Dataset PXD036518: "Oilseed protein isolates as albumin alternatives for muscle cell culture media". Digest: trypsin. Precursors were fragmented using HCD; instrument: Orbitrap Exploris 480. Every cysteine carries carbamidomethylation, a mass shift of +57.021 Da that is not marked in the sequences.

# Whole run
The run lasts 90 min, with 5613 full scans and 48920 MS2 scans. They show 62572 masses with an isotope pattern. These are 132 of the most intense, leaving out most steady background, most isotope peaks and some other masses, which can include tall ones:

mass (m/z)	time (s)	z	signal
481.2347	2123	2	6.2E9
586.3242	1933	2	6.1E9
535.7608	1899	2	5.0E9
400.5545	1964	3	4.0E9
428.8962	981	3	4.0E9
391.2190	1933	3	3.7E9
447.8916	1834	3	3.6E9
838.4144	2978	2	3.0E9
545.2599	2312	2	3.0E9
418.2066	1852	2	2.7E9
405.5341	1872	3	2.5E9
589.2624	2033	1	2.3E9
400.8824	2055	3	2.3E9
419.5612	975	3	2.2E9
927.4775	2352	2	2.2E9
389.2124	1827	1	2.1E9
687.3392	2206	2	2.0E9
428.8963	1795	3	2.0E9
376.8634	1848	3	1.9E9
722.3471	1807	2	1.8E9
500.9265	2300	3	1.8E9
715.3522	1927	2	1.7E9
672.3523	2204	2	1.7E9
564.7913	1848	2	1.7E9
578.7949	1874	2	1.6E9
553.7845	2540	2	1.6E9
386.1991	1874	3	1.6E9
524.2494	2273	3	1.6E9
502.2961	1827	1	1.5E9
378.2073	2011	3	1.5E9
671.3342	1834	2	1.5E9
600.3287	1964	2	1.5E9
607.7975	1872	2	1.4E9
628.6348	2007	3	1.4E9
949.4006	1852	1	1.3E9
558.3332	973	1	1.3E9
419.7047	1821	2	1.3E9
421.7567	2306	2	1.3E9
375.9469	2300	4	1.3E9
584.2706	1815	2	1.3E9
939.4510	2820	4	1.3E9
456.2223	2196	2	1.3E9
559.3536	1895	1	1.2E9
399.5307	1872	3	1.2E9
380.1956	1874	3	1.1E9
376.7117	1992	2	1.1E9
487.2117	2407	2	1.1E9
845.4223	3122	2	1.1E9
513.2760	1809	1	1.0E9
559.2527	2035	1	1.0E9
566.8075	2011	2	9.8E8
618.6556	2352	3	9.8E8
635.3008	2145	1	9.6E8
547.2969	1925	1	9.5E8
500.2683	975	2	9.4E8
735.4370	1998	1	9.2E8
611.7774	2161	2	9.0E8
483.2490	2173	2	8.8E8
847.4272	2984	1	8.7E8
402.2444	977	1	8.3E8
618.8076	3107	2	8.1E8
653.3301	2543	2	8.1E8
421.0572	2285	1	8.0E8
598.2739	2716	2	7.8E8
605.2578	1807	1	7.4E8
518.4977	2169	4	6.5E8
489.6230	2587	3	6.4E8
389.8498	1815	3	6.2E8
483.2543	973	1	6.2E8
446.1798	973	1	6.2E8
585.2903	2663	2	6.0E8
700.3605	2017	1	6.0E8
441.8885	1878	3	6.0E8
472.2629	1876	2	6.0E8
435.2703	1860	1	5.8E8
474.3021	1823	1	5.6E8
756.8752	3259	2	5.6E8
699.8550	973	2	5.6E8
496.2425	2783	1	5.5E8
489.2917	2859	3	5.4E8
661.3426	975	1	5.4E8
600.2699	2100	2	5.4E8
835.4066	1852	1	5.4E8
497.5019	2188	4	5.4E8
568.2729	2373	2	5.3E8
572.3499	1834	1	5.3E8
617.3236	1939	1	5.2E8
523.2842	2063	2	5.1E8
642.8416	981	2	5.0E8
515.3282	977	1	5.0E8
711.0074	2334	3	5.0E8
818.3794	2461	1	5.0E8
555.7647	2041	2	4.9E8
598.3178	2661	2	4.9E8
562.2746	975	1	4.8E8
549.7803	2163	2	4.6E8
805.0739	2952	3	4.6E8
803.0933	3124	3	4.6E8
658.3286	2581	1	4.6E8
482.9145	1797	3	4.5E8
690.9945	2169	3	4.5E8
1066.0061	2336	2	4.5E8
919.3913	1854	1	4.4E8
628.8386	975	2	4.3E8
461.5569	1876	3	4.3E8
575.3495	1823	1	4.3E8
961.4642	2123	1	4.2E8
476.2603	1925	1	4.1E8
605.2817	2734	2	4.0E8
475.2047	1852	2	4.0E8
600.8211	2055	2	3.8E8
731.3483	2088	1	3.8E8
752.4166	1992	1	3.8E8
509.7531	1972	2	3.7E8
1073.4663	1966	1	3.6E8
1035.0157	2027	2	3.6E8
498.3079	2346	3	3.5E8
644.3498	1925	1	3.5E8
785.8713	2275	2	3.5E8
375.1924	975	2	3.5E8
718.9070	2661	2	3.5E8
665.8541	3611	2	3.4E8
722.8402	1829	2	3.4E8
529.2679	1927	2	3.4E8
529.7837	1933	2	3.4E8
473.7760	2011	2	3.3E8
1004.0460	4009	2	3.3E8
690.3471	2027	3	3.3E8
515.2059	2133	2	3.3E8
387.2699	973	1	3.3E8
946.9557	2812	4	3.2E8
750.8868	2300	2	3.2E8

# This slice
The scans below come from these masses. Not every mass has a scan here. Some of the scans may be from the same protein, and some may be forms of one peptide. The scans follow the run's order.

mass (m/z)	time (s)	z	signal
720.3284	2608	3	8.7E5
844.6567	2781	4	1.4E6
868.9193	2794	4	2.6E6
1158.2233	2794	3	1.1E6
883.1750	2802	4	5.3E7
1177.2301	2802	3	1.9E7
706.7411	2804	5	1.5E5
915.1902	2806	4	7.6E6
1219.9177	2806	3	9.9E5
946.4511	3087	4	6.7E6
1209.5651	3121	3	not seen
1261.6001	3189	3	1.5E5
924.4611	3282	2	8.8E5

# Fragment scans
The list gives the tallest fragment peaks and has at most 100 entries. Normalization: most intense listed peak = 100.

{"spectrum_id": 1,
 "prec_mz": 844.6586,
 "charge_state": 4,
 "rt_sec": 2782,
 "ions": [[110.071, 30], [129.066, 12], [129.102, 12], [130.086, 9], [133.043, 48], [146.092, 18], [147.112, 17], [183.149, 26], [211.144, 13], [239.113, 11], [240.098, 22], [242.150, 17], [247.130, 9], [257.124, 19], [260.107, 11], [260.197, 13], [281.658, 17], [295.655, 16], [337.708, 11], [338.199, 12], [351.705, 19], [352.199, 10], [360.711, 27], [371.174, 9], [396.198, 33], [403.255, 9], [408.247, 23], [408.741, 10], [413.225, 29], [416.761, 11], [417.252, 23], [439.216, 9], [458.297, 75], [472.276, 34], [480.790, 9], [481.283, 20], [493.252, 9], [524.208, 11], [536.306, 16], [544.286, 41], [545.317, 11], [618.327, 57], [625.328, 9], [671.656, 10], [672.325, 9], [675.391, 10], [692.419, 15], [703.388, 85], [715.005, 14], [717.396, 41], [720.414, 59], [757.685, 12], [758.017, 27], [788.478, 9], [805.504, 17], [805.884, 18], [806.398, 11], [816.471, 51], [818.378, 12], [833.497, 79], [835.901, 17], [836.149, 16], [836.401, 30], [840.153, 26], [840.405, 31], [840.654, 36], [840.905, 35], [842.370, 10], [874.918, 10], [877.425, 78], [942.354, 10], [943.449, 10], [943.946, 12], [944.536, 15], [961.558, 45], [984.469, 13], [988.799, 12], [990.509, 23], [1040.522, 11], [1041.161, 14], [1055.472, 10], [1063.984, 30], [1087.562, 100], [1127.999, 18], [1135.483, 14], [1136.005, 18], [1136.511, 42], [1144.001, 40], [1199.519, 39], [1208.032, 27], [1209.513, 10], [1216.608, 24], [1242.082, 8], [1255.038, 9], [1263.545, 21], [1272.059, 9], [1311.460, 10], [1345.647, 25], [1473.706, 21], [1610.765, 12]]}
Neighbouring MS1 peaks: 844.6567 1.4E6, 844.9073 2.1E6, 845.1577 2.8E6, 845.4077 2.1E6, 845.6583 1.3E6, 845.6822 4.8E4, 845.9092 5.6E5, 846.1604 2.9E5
Annotation: y1 at 147.112, y2 at 260.197, y4 at 458.297, y5 at 618.327, y6 at 717.396, y7 at 877.425, y7++ at 439.216, y8 at 990.509, y9 at 1087.562, y9++ at 544.286, y10 at 1216.608, y11 at 1345.647, y12 at 1473.706, y13 at 1610.765, y13++ at 805.884, y17++ at 1063.984, y18++ at 1144.001, y19++ at 1208.032, y20++ at 1272.059, b2 at 257.124, b3 at 413.225, b6 at 720.414, b6++ at 360.711, b7 at 833.497, b7++ at 417.252, b8 at 961.558, b8++ at 481.283, b10++ at 625.328, y1-H2O at 129.102, y1-NH3 at 130.086, y17-NH3++ at 1055.472, y18-NH3++ at 1135.483, y19-NH3++ at 1199.519, y20-NH3++ at 1263.545, b2-H2O at 239.113, b2-NH3 at 240.098, b3-NH3 at 396.198, b4-NH3 at 493.252, b4-NH3++ at 247.130, b5-NH3++ at 295.655, b6-NH3 at 703.388, b6-H2O++ at 351.705, b6-NH3++ at 352.199, b7-NH3 at 816.471, b7-H2O++ at 408.247, b7-NH3++ at 408.741, b8-NH3 at 944.536, b8-H2O++ at 472.276, b9-H2O++ at 536.306, b13-NH3++ at 818.378, b14-NH3++ at 874.918, b15-NH3++ at 943.449, b18-NH3++ at 1136.511, a6 at 692.419, a7 at 805.504, p-H2O++++ at 840.153, p-NH3++++ at 840.405, int(PL-CO) at 183.149, int(PL) at 211.144, int(LQ) at 242.150, int(CV) at 260.107, int(PLC) at 371.174, int(HQEE) at 524.208, Imm-H at 110.071, Imm-C(cam) at 133.043, p-NH3++++ 13C at 840.654, p-NH3++++ 13C2 at 840.905, b15-NH3++ 13C at 943.946
Candidate: QQRPPLLQQCCNELHQEEPLCVCPTLK
P(correct): 99%
Competing matches: none close
From: Napin (NAP1, P17333) (or a close relative)

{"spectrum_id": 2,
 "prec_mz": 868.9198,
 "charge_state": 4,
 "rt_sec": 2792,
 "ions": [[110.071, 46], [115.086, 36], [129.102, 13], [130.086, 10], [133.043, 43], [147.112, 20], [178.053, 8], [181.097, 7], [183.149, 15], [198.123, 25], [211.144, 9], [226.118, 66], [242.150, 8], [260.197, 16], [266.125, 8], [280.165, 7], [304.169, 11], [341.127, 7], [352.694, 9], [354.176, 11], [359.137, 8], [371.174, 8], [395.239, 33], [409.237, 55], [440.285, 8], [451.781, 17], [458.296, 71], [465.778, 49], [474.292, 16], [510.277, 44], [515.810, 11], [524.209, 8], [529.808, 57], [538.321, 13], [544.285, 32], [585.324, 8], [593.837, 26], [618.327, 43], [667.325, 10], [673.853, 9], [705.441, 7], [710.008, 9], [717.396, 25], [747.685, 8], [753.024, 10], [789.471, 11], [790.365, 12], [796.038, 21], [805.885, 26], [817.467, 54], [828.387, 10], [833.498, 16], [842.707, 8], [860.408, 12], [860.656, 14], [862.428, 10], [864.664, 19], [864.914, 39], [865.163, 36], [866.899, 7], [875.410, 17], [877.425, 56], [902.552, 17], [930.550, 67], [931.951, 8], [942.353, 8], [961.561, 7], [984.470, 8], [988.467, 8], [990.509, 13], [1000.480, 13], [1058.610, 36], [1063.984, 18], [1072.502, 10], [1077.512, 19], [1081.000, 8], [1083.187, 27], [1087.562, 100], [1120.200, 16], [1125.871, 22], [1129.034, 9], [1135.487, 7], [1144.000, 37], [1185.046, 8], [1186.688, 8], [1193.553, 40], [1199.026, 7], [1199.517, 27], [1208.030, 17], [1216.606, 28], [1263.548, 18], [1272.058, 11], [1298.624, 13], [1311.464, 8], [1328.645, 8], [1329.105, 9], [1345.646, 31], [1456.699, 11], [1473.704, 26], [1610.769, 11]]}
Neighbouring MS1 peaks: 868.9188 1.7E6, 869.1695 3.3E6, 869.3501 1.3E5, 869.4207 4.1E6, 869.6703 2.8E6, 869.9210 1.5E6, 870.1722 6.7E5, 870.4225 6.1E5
Compared with scan 1, this peptide measures about 97.04 Da heavier. Shared peaks include that scan's y11, y12, y13, y13++, y17++, y18++, y19++ and y20++. Moved by the same mass, divided by the ion's charge: that scan's b2 to 354.176 (b3 here), b3 to 510.277 (b4 here), b6 to 817.467 (b7 here), b6++ to 409.237 (b7++ here), b7 to 930.550 (b8 here).
Annotation: y1 at 147.112, y2 at 260.197, y4 at 458.296, y5 at 618.327, y6 at 717.396, y7 at 877.425, y8 at 990.509, y9 at 1087.562, y9++ at 544.285, y10 at 1216.606, y11 at 1345.646, y12 at 1473.704, y13 at 1610.769, y13++ at 805.885, y14++ at 862.428, y17++ at 1063.984, y18++ at 1144.000, y19++ at 1208.030, y20++ at 1272.058, y24+++ at 988.467, y26+++ at 1083.187, y27+++ at 1125.871, b2 at 226.118, b3 at 354.176, b4 at 510.277, b5++ at 304.169, b6++ at 352.694, b7 at 817.467, b7++ at 409.237, b8 at 930.550, b8++ at 465.778, b9 at 1058.610, b9++ at 529.808, b10++ at 593.837, b11++ at 673.853, b14++ at 875.410, b15++ at 931.951, b16++ at 1000.480, b16+++ at 667.325, b17+++ at 710.008, b18++ at 1129.034, b18+++ at 753.024, b19++ at 1193.553, b19+++ at 796.038, b20+++ at 828.387, b21++ at 1298.624, y1-H2O at 129.102, y1-NH3 at 130.086, y4-H2O at 440.285, y18-NH3++ at 1135.487, y19-H2O++ at 1199.026, y19-NH3++ at 1199.517, y20-NH3++ at 1263.548, b10-NH3++ at 585.324, b14-NH3++ at 866.899, b19-NH3++ at 1185.046, a2 at 198.123, a7 at 789.471, a8 at 902.552, p-NH3++++ at 864.664, int(PL-CO) at 183.149, int(PL) at 211.144, int(LQ) at 242.150, int(HQ) at 266.125, int(CPT-H2O) at 341.127, int(CPT) at 359.137, int(PLC) at 371.174, int(HQEE) at 524.209, Imm-H at 110.071, Imm-C(cam) at 133.043, p-NH3++++ 13C at 864.914, p-NH3++++ 13C2 at 865.163
Candidate: PQQRPPLLQQCCNELHQEEPLCVCPTLK
P(correct): 99%
Competing matches: none close
From: Napin (NAP1, P17333) (or a close relative)

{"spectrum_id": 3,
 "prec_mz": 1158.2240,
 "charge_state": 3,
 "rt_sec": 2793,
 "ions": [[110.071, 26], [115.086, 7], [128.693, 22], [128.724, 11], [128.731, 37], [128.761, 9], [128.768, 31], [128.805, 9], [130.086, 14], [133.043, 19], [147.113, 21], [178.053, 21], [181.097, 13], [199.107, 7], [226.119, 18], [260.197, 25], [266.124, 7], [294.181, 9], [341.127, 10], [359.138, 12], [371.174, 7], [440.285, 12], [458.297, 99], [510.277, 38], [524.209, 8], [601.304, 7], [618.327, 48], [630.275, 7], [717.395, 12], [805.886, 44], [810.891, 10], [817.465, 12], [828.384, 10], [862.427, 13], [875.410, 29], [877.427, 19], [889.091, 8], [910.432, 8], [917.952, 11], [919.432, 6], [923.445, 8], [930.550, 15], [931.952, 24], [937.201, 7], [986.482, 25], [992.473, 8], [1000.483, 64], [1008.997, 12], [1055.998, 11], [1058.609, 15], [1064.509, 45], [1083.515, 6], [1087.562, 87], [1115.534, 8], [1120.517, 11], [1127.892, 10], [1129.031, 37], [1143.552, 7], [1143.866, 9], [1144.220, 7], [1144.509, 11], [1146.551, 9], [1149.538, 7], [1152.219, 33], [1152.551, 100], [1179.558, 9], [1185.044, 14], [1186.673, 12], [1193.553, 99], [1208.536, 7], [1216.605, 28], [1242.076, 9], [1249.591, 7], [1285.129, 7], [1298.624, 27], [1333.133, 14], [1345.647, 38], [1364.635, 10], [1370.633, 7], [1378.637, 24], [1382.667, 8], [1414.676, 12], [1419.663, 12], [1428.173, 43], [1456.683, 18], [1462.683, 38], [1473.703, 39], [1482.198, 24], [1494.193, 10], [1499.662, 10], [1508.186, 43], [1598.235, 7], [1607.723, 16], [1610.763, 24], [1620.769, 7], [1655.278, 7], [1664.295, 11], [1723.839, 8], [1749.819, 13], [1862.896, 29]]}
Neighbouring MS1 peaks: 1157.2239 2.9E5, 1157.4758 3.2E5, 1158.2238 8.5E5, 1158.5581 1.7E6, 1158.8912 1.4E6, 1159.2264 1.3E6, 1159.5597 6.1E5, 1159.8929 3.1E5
The same neutral mass as scan 2, in a different charge state and at about the same time. Shared peaks include that scan's y7, y9, y10, y11, y12, y13, y13++ and y14++.
Annotation: y1 at 147.113, y2 at 260.197, y4 at 458.297, y5 at 618.327, y6 at 717.395, y7 at 877.427, y9 at 1087.562, y10 at 1216.605, y11 at 1345.647, y12 at 1473.703, y13 at 1610.763, y13++ at 805.886, y14 at 1723.839, y14++ at 862.427, y24++ at 1482.198, b2 at 226.119, b4 at 510.277, b7 at 817.465, b8 at 930.550, b9 at 1058.609, b10 at 1186.673, b13 at 1620.769, b13++ at 810.891, b14 at 1749.819, b14++ at 875.410, b15 at 1862.896, b15++ at 931.952, b16++ at 1000.483, b17++ at 1064.509, b18++ at 1129.031, b19++ at 1193.553, b20++ at 1242.076, b21++ at 1298.624, b22++ at 1378.637, b23++ at 1428.173, b24++ at 1508.186, y1-NH3 at 130.086, y4-H2O at 440.285, y5-NH3 at 601.304, y12-NH3 at 1456.683, y15-H2O++ at 917.952, b15-NH3++ at 923.445, b17-NH3++ at 1055.998, b18-NH3++ at 1120.517, b19-NH3++ at 1185.044, b23-NH3++ at 1419.663, b24-NH3++ at 1499.662, b26-H2O++ at 1598.235, b27-NH3++ at 1655.278, p-H2O+++ at 1152.219, p-NH3+++ at 1152.551, int(PT-H2O) at 181.097, int(PT) at 199.107, int(HQ) at 266.124, int(CPT-H2O) at 341.127, int(CPT) at 359.138, int(PLC) at 371.174, int(HQEE) at 524.209, int(PLCVC) at 630.275, Imm-H at 110.071, Imm-C(cam) at 133.043
Candidate: PQQRPPLLQQCCNELHQEEPLCVCPTLK
P(correct): 99%
Competing matches: none close
From: Napin (NAP1, P17333) (or a close relative)

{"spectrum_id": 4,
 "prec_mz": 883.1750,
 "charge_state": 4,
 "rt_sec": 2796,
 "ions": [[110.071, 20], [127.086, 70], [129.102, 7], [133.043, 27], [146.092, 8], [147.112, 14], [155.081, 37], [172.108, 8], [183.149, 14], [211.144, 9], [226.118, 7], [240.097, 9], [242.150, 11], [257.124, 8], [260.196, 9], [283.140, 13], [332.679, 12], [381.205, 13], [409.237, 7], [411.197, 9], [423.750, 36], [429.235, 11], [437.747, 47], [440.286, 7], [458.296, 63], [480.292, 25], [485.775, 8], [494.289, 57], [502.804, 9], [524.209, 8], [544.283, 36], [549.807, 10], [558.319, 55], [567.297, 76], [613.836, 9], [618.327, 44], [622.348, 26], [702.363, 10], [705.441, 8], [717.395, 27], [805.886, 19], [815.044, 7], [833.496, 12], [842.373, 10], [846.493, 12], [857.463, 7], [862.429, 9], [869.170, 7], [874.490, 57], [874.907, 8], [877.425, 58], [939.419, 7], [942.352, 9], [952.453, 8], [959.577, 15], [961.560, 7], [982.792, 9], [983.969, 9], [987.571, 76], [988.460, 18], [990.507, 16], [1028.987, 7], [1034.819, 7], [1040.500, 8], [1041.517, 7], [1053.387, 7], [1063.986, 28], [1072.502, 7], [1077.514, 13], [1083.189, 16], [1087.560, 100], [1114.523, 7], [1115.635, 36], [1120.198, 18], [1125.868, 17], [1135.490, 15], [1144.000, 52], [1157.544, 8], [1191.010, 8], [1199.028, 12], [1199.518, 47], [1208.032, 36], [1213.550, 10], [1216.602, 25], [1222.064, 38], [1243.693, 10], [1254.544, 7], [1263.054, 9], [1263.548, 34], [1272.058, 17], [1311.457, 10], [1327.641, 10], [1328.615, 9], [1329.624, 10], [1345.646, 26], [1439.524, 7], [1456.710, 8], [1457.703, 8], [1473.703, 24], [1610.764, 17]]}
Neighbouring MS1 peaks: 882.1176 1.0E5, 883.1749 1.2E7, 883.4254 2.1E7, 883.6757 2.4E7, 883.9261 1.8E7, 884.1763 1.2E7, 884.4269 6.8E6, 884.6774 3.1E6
Against scan 3, this peptide measures about 57.02 Da heavier. Shared peaks include scan 3's y7, y9, y10, y11, y12, y13, y13++ and y14++. Moved by the same mass: that scan's b2 to 283.140 (b3 here), b4 to 567.297 (b5 here), b7 to 874.490 (b8 here), b8 to 987.571 (b9 here), b9 to 1115.635 (b10 here).
Annotation: y1 at 147.112, y2 at 260.196, y4 at 458.296, y5 at 618.327, y6 at 717.395, y7 at 877.425, y8 at 990.507, y9 at 1087.560, y9++ at 544.283, y10 at 1216.602, y11 at 1345.646, y12 at 1473.703, y13 at 1610.764, y13++ at 805.886, y14++ at 862.429, y16++ at 983.969, y17++ at 1063.986, y18++ at 1144.000, y19++ at 1208.032, y20++ at 1272.058, y24+++ at 988.460, y25+++ at 1040.500, y26+++ at 1083.189, y27+++ at 1125.868, b2 at 155.081, b3 at 283.140, b4 at 411.197, b5 at 567.297, b6++ at 332.679, b7++ at 381.205, b8 at 874.490, b8++ at 437.747, b9 at 987.571, b9++ at 494.289, b10 at 1115.635, b10++ at 558.319, b11 at 1243.693, b11++ at 622.348, b12++ at 702.363, b17++ at 1028.987, b19++ at 1157.544, b20++ at 1222.064, b20+++ at 815.044, y1-H2O at 129.102, y4-H2O at 440.286, y11-H2O at 1327.641, y18-NH3++ at 1135.490, y19-H2O++ at 1199.028, y19-NH3++ at 1199.518, y20-H2O++ at 1263.054, y20-NH3++ at 1263.548, b8-NH3 at 857.463, b8-NH3++ at 429.235, b9-NH3++ at 485.775, b10-NH3++ at 549.807, b11-NH3++ at 613.836, b20-NH3++ at 1213.550, a2 at 127.086, a8 at 846.493, a9 at 959.577, int(PL-CO) at 183.149, int(PL) at 211.144, int(PQ) at 226.118, int(LQ) at 242.150, int(QQ) at 257.124, int(HQEE) at 524.209, Imm-H at 110.071, Imm-C(cam) at 133.043
Candidate: GPQQRPPLLQQCCNELHQEEPLCVCPTLK
P(correct): 99%
Competing matches: none close
From: Napin (NAP1, P17333) (or a close relative)

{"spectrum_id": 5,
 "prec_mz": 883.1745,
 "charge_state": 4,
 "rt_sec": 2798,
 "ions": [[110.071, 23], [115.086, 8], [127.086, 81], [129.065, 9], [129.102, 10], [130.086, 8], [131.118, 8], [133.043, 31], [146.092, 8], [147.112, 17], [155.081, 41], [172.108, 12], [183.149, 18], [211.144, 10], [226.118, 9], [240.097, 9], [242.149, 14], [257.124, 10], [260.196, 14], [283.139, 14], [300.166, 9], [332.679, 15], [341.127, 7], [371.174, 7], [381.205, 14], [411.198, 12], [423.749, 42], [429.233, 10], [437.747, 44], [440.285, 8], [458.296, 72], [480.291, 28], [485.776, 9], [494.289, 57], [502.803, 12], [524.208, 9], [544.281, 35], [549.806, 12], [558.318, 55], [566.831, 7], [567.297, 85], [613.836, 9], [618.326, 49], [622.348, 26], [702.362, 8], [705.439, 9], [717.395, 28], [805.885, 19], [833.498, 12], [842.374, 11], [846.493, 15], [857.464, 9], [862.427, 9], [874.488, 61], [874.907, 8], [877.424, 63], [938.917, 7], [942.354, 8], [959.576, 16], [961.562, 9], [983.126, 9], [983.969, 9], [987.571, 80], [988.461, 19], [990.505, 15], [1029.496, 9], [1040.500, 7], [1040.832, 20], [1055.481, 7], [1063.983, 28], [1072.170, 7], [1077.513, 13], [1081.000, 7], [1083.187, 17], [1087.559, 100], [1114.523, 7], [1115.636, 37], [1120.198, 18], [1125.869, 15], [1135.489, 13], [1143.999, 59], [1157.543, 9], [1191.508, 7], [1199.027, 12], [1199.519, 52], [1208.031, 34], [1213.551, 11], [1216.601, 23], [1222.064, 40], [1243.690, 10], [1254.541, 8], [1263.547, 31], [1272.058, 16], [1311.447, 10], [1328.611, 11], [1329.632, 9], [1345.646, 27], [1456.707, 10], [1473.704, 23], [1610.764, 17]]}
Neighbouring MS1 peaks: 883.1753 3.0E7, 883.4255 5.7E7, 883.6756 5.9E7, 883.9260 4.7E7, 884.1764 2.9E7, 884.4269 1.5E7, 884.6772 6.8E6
Same precursor as scan 4 and at about the same time. The peaks in common include scan 4's y17++, y18++, y19++, y20++, y24+++, y25+++, y26+++ and y27+++.
Annotation: y1 at 147.112, y2 at 260.196, y4 at 458.296, y5 at 618.326, y6 at 717.395, y7 at 877.424, y8 at 990.505, y9 at 1087.559, y9++ at 544.281, y10 at 1216.601, y11 at 1345.646, y12 at 1473.704, y13 at 1610.764, y13++ at 805.885, y14++ at 862.427, y16++ at 983.969, y17++ at 1063.983, y18++ at 1143.999, y19++ at 1208.031, y20++ at 1272.058, y21++ at 1328.611, y24+++ at 988.461, y25+++ at 1040.500, y26+++ at 1083.187, y27+++ at 1125.869, b2 at 155.081, b3 at 283.139, b4 at 411.198, b5 at 567.297, b6++ at 332.679, b7++ at 381.205, b8 at 874.488, b8++ at 437.747, b9 at 987.571, b9++ at 494.289, b10 at 1115.636, b10++ at 558.318, b11 at 1243.690, b11++ at 622.348, b12++ at 702.362, b19++ at 1157.543, b20++ at 1222.064, y1-H2O at 129.102, y1-NH3 at 130.086, y4-H2O at 440.285, y18-NH3++ at 1135.489, y19-H2O++ at 1199.027, y19-NH3++ at 1199.519, y20-NH3++ at 1263.547, b8-NH3 at 857.464, b8-NH3++ at 429.233, b9-NH3++ at 485.776, b10-NH3++ at 549.806, b11-NH3++ at 613.836, b20-NH3++ at 1213.551, a2 at 127.086, a8 at 846.493, a9 at 959.576, int(PL-CO) at 183.149, int(PL) at 211.144, int(PQ) at 226.118, int(LQ) at 242.149, int(QQ) at 257.124, int(PLC) at 371.174, int(HQEE) at 524.208, Imm-H at 110.071, Imm-C(cam) at 133.043, y25+++ 13C at 1040.832
Candidate: GPQQRPPLLQQCCNELHQEEPLCVCPTLK
P(correct): 99%
Competing matches: none close
From: Napin (NAP1, P17333) (or a close relative)

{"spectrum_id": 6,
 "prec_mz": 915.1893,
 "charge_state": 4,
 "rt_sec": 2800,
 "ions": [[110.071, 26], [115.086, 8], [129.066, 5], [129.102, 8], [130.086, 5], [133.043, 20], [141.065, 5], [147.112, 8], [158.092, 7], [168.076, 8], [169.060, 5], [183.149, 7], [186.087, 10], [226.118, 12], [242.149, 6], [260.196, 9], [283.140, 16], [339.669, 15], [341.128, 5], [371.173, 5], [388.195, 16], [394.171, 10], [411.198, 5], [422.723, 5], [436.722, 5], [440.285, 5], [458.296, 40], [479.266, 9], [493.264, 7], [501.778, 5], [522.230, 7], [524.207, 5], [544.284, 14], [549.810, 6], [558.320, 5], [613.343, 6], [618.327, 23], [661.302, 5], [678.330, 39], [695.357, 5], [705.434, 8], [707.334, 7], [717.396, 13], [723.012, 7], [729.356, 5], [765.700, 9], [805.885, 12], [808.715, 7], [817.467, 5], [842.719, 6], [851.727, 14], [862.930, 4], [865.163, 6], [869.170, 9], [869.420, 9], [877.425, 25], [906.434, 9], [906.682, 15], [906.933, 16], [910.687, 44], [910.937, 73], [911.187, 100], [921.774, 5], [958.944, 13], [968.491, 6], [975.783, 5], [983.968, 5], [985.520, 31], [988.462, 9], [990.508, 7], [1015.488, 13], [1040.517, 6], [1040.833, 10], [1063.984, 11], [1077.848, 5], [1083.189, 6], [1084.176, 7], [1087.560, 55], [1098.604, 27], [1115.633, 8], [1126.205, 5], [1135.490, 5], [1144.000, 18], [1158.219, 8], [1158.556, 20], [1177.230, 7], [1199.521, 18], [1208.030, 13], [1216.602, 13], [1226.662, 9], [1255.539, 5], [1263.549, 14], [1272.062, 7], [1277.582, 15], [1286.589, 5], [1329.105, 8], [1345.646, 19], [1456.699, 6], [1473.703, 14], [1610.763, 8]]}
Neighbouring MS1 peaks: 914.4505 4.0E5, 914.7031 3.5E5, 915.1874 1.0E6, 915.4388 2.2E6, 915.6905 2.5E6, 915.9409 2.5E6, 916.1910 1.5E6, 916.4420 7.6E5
Relative to scan 4, the neutral mass is about 128.06 Da heavier. Shared peaks include that scan's y13++, y16++, y17++, y18++, y19++, y20++, y24+++ and y26+++. Moved by the same mass, divided by the ion's charge: that scan's b2 to 283.140 (b3 here), b3 to 411.198 (b4 here), b5 to 695.357 (b6 here), b8++ to 501.778 (b9++ here), b9 to 1115.633 (b10 here).
Annotation: y1 at 147.112, y2 at 260.196, y4 at 458.296, y5 at 618.327, y6 at 717.396, y7 at 877.425, y8 at 990.508, y9 at 1087.560, y9++ at 544.284, y10 at 1216.602, y11 at 1345.646, y12 at 1473.703, y13 at 1610.763, y13++ at 805.885, y16++ at 983.968, y17++ at 1063.984, y18++ at 1144.000, y19++ at 1208.030, y20++ at 1272.062, y24+++ at 988.462, y26+++ at 1083.189, y28+++ at 1158.219, y29+++ at 1177.230, b2 at 186.087, b3 at 283.140, b4 at 411.198, b6 at 695.357, b9++ at 501.778, b10 at 1115.633, b10++ at 558.320, y1-H2O at 129.102, y1-NH3 at 130.086, y4-H2O at 440.285, y18-NH3++ at 1135.490, y19-NH3++ at 1199.521, y20-NH3++ at 1263.549, b2-H2O at 168.076, b2-NH3 at 169.060, b4-NH3 at 394.171, b5-NH3 at 522.230, b6-NH3 at 678.330, b6-NH3++ at 339.669, b7-NH3++ at 388.195, b8-NH3++ at 436.722, b9-NH3 at 985.520, b9-NH3++ at 493.264, b10-NH3 at 1098.604, b10-NH3++ at 549.810, b11-NH3 at 1226.662, b11-H2O++ at 613.343, b16-H2O++ at 958.944, b17-H2O++ at 1015.488, b21-NH3++ at 1277.582, a2 at 158.092, p-H2O++++ at 910.687, p-NH3++++ at 910.937, int(PQ) at 226.118, int(LQ) at 242.149, int(PLC) at 371.173, int(HQEE) at 524.207, Imm-H at 110.071, Imm-C(cam) at 133.043, p-NH3++++ 13C at 911.187, y28+++ 13C at 1158.556
Candidate: QGPQQRPPLLQQCCNELHQEEPLCVCPTLK
P(correct): 99%
Competing matches: none close
From: Napin (NAP1, P17333) (or a close relative)

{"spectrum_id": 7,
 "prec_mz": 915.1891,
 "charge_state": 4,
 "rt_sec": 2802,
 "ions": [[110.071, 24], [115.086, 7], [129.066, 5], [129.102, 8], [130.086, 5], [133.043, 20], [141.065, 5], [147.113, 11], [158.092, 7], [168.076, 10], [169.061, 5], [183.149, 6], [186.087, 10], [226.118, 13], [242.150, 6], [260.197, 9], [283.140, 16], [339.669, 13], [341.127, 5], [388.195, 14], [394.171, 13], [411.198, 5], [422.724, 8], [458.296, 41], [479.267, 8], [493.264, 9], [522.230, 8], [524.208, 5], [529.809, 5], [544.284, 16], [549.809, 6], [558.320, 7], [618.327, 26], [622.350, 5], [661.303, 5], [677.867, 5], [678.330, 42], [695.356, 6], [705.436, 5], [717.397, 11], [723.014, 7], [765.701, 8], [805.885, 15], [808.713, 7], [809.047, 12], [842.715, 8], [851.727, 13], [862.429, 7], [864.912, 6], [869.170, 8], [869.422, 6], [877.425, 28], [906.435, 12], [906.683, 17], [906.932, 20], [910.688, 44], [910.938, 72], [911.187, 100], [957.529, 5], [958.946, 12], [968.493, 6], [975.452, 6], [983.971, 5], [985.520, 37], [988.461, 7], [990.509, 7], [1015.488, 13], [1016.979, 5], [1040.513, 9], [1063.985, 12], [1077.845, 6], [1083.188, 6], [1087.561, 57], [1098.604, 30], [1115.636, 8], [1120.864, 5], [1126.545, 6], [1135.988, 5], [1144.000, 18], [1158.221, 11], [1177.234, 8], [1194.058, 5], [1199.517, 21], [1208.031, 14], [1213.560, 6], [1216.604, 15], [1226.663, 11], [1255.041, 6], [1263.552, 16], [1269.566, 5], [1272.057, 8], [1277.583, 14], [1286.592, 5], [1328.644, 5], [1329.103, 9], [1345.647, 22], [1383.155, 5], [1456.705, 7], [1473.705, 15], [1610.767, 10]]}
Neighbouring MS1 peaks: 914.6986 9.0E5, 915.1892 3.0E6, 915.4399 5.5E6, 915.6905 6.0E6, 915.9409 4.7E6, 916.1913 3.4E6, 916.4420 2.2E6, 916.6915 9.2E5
The same precursor as scan 6 and at about the same time. The peaks in common include scan 6's y17++, y18++, y19++, y20++, y24+++, y26+++, y28+++ and y29+++.
Annotation: y1 at 147.113, y2 at 260.197, y4 at 458.296, y5 at 618.327, y6 at 717.397, y7 at 877.425, y8 at 990.509, y9 at 1087.561, y9++ at 544.284, y10 at 1216.604, y11 at 1345.647, y12 at 1473.705, y13 at 1610.767, y13++ at 805.885, y14++ at 862.429, y16++ at 983.971, y17++ at 1063.985, y18++ at 1144.000, y19++ at 1208.031, y20++ at 1272.057, y24+++ at 988.461, y26+++ at 1083.188, y28+++ at 1158.221, y29+++ at 1177.234, b2 at 186.087, b3 at 283.140, b4 at 411.198, b6 at 695.356, b10 at 1115.636, b10++ at 558.320, b11++ at 622.350, y1-H2O at 129.102, y1-NH3 at 130.086, y16-NH3++ at 975.452, y19-NH3++ at 1199.517, y20-NH3++ at 1263.552, b2-H2O at 168.076, b2-NH3 at 169.061, b4-NH3 at 394.171, b5-NH3 at 522.230, b6-NH3 at 678.330, b6-NH3++ at 339.669, b7-NH3++ at 388.195, b9-NH3 at 985.520, b9-NH3++ at 493.264, b10-NH3 at 1098.604, b10-NH3++ at 549.809, b11-NH3 at 1226.663, b12-NH3++ at 677.867, b16-H2O++ at 958.946, b17-H2O++ at 1015.488, b21-NH3++ at 1277.583, a2 at 158.092, p-H2O++++ at 910.688, p-NH3++++ at 910.938, int(PQ) at 226.118, int(LQ) at 242.150, int(HQEE) at 524.208, Imm-H at 110.071, Imm-C(cam) at 133.043, p-NH3++++ 13C at 911.187
Candidate: QGPQQRPPLLQQCCNELHQEEPLCVCPTLK
P(correct): 99%
Competing matches: none close
From: Napin (NAP1, P17333) (or a close relative)

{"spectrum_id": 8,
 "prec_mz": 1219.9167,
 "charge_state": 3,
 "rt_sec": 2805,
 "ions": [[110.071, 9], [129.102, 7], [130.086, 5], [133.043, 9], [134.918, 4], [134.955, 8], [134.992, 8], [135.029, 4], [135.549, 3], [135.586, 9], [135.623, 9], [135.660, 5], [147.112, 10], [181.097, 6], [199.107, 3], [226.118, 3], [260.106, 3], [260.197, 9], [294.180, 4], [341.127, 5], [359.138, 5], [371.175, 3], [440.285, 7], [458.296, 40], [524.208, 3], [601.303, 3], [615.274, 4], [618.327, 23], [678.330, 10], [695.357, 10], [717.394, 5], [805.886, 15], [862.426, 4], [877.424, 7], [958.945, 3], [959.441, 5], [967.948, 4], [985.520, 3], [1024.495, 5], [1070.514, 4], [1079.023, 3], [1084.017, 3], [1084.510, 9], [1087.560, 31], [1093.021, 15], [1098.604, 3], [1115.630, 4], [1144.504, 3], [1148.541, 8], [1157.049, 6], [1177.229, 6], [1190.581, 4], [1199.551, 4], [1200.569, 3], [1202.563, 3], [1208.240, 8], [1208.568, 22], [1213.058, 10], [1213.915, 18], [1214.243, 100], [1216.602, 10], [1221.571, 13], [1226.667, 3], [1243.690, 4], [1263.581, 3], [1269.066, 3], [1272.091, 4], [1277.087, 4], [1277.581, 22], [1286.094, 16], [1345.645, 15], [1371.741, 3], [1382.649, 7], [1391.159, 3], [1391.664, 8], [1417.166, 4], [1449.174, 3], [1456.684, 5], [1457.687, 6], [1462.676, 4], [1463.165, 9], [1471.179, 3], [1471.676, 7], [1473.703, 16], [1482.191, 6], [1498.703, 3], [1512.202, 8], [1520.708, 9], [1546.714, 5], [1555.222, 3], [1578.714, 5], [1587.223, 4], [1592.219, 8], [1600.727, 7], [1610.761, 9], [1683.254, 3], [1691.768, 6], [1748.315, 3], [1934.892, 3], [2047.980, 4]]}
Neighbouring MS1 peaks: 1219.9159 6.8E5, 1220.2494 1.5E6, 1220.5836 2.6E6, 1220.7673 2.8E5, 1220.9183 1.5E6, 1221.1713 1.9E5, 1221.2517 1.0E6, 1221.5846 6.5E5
The same neutral mass as scan 6, in a different charge state and at about the same time. Recurring here: that scan's y7, y9, y10, y11, y12, y13, y13++ and y29+++.
Annotation: y1 at 147.112, y2 at 260.197, y4 at 458.296, y5 at 618.327, y6 at 717.394, y7 at 877.424, y9 at 1087.560, y10 at 1216.602, y11 at 1345.645, y12 at 1473.703, y13 at 1610.761, y13++ at 805.886, y14++ at 862.426, y24++ at 1482.191, y29+++ at 1177.229, b6 at 695.357, b10 at 1115.630, b11 at 1243.690, b12 at 1371.741, b16 at 1934.892, b16++ at 967.948, b17 at 2047.980, b17++ at 1024.495, b18++ at 1093.021, b19++ at 1157.049, b20++ at 1221.571, b21++ at 1286.094, b23++ at 1391.159, b24++ at 1471.179, b25++ at 1520.708, b26++ at 1600.727, y1-H2O at 129.102, y1-NH3 at 130.086, y4-H2O at 440.285, y5-NH3 at 601.303, y12-NH3 at 1456.684, b6-NH3 at 678.330, b9-NH3 at 985.520, b10-NH3 at 1098.604, b11-NH3 at 1226.667, b16-H2O++ at 958.945, b16-NH3++ at 959.441, b18-H2O++ at 1084.017, b18-NH3++ at 1084.510, b19-NH3++ at 1148.541, b20-NH3++ at 1213.058, b21-H2O++ at 1277.087, b21-NH3++ at 1277.581, b23-NH3++ at 1382.649, b25-NH3++ at 1512.202, b26-NH3++ at 1592.219, p-H2O+++ at 1213.915, p-NH3+++ at 1214.243, int(PT-H2O) at 181.097, int(PT) at 199.107, int(PQ) at 226.118, int(CV) at 260.106, int(CPT-H2O) at 341.127, int(CPT) at 359.138, int(PLC) at 371.175, int(HQEE) at 524.208, Imm-H at 110.071, Imm-C(cam) at 133.043, b23++ 13C at 1391.664, y12-NH3 13C at 1457.687, b24++ 13C at 1471.676
Candidate: QGPQQRPPLLQQCCNELHQEEPLCVCPTLK
P(correct): 99%
Competing matches: none close
From: Napin (NAP1, P17333) (or a close relative)

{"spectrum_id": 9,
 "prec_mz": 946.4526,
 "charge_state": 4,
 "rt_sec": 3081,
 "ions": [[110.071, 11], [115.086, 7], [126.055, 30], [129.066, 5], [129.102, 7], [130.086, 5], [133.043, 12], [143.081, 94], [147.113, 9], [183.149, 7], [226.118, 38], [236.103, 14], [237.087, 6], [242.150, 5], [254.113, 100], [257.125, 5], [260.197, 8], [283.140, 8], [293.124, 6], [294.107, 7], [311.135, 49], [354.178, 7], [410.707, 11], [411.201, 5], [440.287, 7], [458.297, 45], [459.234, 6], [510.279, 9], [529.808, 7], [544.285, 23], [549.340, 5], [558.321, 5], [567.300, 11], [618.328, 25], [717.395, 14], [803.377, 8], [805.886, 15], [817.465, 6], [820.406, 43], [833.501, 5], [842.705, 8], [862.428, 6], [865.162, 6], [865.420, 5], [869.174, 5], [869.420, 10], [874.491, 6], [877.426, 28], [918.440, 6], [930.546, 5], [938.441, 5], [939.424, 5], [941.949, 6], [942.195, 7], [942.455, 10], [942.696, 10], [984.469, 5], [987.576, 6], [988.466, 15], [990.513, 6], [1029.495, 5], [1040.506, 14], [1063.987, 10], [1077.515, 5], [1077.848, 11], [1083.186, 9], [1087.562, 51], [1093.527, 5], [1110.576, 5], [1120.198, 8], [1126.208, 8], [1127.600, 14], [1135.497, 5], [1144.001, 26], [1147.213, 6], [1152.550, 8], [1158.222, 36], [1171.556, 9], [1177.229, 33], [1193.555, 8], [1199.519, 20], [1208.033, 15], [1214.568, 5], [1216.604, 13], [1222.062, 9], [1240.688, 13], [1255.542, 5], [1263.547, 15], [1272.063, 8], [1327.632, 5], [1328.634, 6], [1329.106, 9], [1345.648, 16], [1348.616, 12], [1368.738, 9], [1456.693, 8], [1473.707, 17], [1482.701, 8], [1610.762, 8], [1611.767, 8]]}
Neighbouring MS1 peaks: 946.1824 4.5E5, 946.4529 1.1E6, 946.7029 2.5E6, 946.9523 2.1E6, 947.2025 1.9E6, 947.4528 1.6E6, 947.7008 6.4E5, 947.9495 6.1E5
Compared with scan 8, the neutral mass is about 125.05 Da heavier. Recurring here: scan 8's y9, y10, y11, y12, y13, y13++, y14++ and y29+++. Shifted by that mass, divided by the ion's charge: that scan's b6 to 820.406 (b7 here), b10 to 1240.688 (b11 here), b11 to 1368.738 (b12 here), b21++ to 1348.616 (b22++ here).
Annotation: y1 at 147.113, y2 at 260.197, y4 at 458.297, y5 at 618.328, y6 at 717.395, y7 at 877.426, y8 at 990.513, y9 at 1087.562, y9++ at 544.285, y10 at 1216.604, y11 at 1345.648, y12 at 1473.707, y13 at 1610.762, y13++ at 805.886, y14++ at 862.428, y17++ at 1063.987, y18++ at 1144.001, y19++ at 1208.033, y20++ at 1272.063, y24+++ at 988.466, y25+++ at 1040.506, y26+++ at 1083.186, y28+++ at 1158.222, y29+++ at 1177.229, b1 at 126.055, b2 at 254.113, b3 at 311.135, b7 at 820.406, b7++ at 410.707, b8++ at 459.234, b10 at 1127.600, b11 at 1240.688, b12 at 1368.738, b22++ at 1348.616, y1-H2O at 129.102, y1-NH3 at 130.086, y4-H2O at 440.287, y11-H2O at 1327.632, y15-NH3++ at 918.440, y18-NH3++ at 1135.497, y19-NH3++ at 1199.519, y20-NH3++ at 1263.547, b2-H2O at 236.103, b2-NH3 at 237.087, b3-H2O at 293.124, b3-NH3 at 294.107, b7-NH3 at 803.377, b10-NH3 at 1110.576, a2 at 226.118, a3 at 283.140, p-H2O++++ at 941.949, p-NH3++++ at 942.195, int(LQ) at 242.150, int(QQ) at 257.125, int(PQQ) at 354.178, int(QGPQ) at 411.201, int(PQQR) at 510.279, int(PPLLQ) at 549.340, Imm-H at 110.071, Imm-C(cam) at 133.043, y11-H2O 13C at 1328.634, y13 13C at 1611.767
Candidate: [Formyl]-PQGPQQRPPLLQQCCNELHQEEPLCVCPTLK
P(correct): 55%
Competing matches: none close
From: Napin (NAP1, P17333) (or a close relative), if the peptide is right

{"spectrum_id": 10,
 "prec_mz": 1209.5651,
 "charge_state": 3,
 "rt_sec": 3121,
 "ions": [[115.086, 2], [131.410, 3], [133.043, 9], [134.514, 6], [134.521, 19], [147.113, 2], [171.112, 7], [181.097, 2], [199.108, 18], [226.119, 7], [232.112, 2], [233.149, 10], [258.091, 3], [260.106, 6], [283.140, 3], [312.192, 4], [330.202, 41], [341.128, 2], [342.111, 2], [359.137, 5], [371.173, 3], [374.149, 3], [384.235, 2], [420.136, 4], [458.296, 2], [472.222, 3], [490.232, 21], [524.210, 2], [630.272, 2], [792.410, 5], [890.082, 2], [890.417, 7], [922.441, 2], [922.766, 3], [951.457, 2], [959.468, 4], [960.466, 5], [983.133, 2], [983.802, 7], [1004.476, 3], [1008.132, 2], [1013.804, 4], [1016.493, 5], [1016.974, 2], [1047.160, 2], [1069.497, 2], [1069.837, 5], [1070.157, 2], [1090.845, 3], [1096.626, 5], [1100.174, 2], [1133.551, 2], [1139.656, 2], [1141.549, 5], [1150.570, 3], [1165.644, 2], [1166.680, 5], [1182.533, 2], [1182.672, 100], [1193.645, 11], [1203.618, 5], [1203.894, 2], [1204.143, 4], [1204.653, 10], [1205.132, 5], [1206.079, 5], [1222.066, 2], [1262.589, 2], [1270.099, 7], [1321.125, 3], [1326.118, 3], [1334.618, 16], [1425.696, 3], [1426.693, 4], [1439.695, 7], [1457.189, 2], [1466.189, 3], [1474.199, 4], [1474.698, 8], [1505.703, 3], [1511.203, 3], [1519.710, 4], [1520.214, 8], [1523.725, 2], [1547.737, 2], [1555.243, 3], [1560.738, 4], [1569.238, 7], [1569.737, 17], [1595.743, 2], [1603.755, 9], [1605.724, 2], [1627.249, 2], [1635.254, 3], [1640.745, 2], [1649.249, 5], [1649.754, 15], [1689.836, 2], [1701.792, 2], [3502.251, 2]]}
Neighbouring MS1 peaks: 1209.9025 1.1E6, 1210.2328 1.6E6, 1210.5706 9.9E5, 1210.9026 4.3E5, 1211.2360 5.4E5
Annotation: y2 at 233.149, y3 at 330.202, y4 at 490.232, y8 at 959.468, y13 at 1595.743, b2 at 226.119, b3 at 283.140, b7 at 792.410, b19++ at 1141.549, b21++ at 1270.099, b22++ at 1334.618, b24++ at 1439.695, b25++ at 1519.710, b26++ at 1569.238, b27++ at 1649.249, y3-H2O at 312.192, y4-H2O at 472.222, b22-NH3++ at 1326.118, b25-NH3++ at 1511.203, b26-NH3++ at 1560.738, b27-NH3++ at 1640.745, p-NH3+++ at 1203.894, int(CPT-H2O) at 341.128, int(CPT) at 359.137, int(PLC) at 371.173, int(CVC) at 420.136, int(HQEE) at 524.210, int(PLCVC) at 630.272, Imm-C(cam) at 133.043, b25++ 13C at 1520.214, b26++ 13C at 1569.737, b27++ 13C at 1649.754
Candidate: PQGPQQRPPLLQQCCNELHQEEPLCVCPTL
P(correct): 90%
Competing matches: none close
From: Napin (NAP1, P17333) (or a close relative)

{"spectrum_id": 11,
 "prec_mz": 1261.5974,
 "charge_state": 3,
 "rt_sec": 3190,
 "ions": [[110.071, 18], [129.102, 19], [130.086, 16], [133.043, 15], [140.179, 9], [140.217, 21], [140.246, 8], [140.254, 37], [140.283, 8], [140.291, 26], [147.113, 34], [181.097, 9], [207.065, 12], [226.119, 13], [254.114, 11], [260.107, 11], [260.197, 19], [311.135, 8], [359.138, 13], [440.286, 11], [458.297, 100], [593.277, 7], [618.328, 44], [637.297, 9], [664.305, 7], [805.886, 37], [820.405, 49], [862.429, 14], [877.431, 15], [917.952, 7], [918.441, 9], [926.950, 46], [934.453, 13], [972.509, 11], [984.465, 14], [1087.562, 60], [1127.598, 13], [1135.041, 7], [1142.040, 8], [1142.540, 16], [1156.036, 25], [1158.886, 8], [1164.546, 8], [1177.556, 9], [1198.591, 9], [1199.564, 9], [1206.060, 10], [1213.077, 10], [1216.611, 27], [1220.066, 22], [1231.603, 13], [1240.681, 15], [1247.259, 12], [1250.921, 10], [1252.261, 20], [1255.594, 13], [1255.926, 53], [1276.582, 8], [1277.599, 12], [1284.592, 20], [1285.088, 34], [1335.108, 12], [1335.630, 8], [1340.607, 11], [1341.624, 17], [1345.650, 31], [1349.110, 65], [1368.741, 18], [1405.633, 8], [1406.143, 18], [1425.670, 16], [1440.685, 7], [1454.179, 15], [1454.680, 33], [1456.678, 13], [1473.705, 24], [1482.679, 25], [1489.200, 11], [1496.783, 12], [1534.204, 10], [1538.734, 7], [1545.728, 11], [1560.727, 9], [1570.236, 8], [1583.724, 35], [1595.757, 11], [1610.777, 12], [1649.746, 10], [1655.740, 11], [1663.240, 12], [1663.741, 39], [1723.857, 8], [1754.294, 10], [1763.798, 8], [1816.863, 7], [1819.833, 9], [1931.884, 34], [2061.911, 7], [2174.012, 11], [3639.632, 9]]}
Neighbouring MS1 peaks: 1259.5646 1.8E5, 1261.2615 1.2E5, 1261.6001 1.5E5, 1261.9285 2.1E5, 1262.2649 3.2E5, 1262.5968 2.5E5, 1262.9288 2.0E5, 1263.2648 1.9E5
Against scan 8, the neutral mass is about 125.04 Da heavier. Shared peaks include scan 8's y7, y9, y10, y11, y12, y13, y13++ and y14++. Shifted by that mass, divided by the ion's charge: scan 8's b6 to 820.405 (b7 here), b10 to 1240.681 (b11 here), b11 to 1368.741 (b12 here), b12 to 1496.783 (b13 here), b26++ to 1663.240 (b27++ here).
Annotation: y1 at 147.113, y2 at 260.197, y4 at 458.297, y5 at 618.328, y7 at 877.431, y9 at 1087.562, y10 at 1216.611, y11 at 1345.650, y12 at 1473.705, y13 at 1610.777, y13++ at 805.886, y14 at 1723.857, y14++ at 862.429, y15++ at 926.950, b2 at 254.114, b3 at 311.135, b6 at 664.305, b7 at 820.405, b10 at 1127.598, b11 at 1240.681, b12 at 1368.741, b13 at 1496.783, b15 at 1816.863, b27++ at 1663.240, y1-H2O at 129.102, y1-NH3 at 130.086, y4-H2O at 440.286, y8-H2O at 972.509, y10-H2O at 1198.591, y12-NH3 at 1456.678, y15-H2O++ at 917.952, y15-NH3++ at 918.441, a2 at 226.119, p-H2O+++ at 1255.594, p-NH3+++ at 1255.926, int(CV) at 260.107, int(CPT) at 359.138, Imm-H at 110.071, Imm-C(cam) at 133.043, b27++ 13C at 1663.741
Candidate: [Formyl]-PQGPQQRPPLLQQCCNELHQEEPLCVCPTLK
P(correct): 65%
Competing matches: none close
From: Napin (NAP1, P17333) (or a close relative), if the peptide is right

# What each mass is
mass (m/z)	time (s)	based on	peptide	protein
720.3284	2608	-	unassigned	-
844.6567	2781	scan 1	QQRPPLLQQCCNELHQEEPLCVCPTLK	NAP1 (or a close relative)
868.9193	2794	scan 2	PQQRPPLLQQCCNELHQEEPLCVCPTLK	NAP1 (or a close relative)
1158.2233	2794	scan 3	PQQRPPLLQQCCNELHQEEPLCVCPTLK	NAP1 (or a close relative)
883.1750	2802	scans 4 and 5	GPQQRPPLLQQCCNELHQEEPLCVCPTLK	NAP1 (or a close relative)
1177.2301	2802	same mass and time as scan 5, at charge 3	GPQQRPPLLQQCCNELHQEEPLCVCPTLK	NAP1 (or a close relative)
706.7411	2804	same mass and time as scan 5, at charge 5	GPQQRPPLLQQCCNELHQEEPLCVCPTLK	NAP1 (or a close relative)
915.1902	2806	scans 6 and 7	QGPQQRPPLLQQCCNELHQEEPLCVCPTLK	NAP1 (or a close relative)
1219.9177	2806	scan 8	QGPQQRPPLLQQCCNELHQEEPLCVCPTLK	NAP1 (or a close relative)
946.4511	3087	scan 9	[Formyl]-PQGPQQRPPLLQQCCNELHQEEPLCVCPTLK (uncertain)	NAP1 (or a close relative), if the peptide is right
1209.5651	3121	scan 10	PQGPQQRPPLLQQCCNELHQEEPLCVCPTL	NAP1 (or a close relative)
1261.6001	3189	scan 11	[Formyl]-PQGPQQRPPLLQQCCNELHQEEPLCVCPTLK (uncertain)	NAP1 (or a close relative), if the peptide is right
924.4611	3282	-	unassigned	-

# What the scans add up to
- Scans 1, 2, 3, 4, 5, 6, 7, 8 and 10: 5 peptides of Napin (NAP1, P17333). These scans cover residues 92-122 of its 180 residues. Each could also come from a close relative. Scans 9 and 11 may belong here too.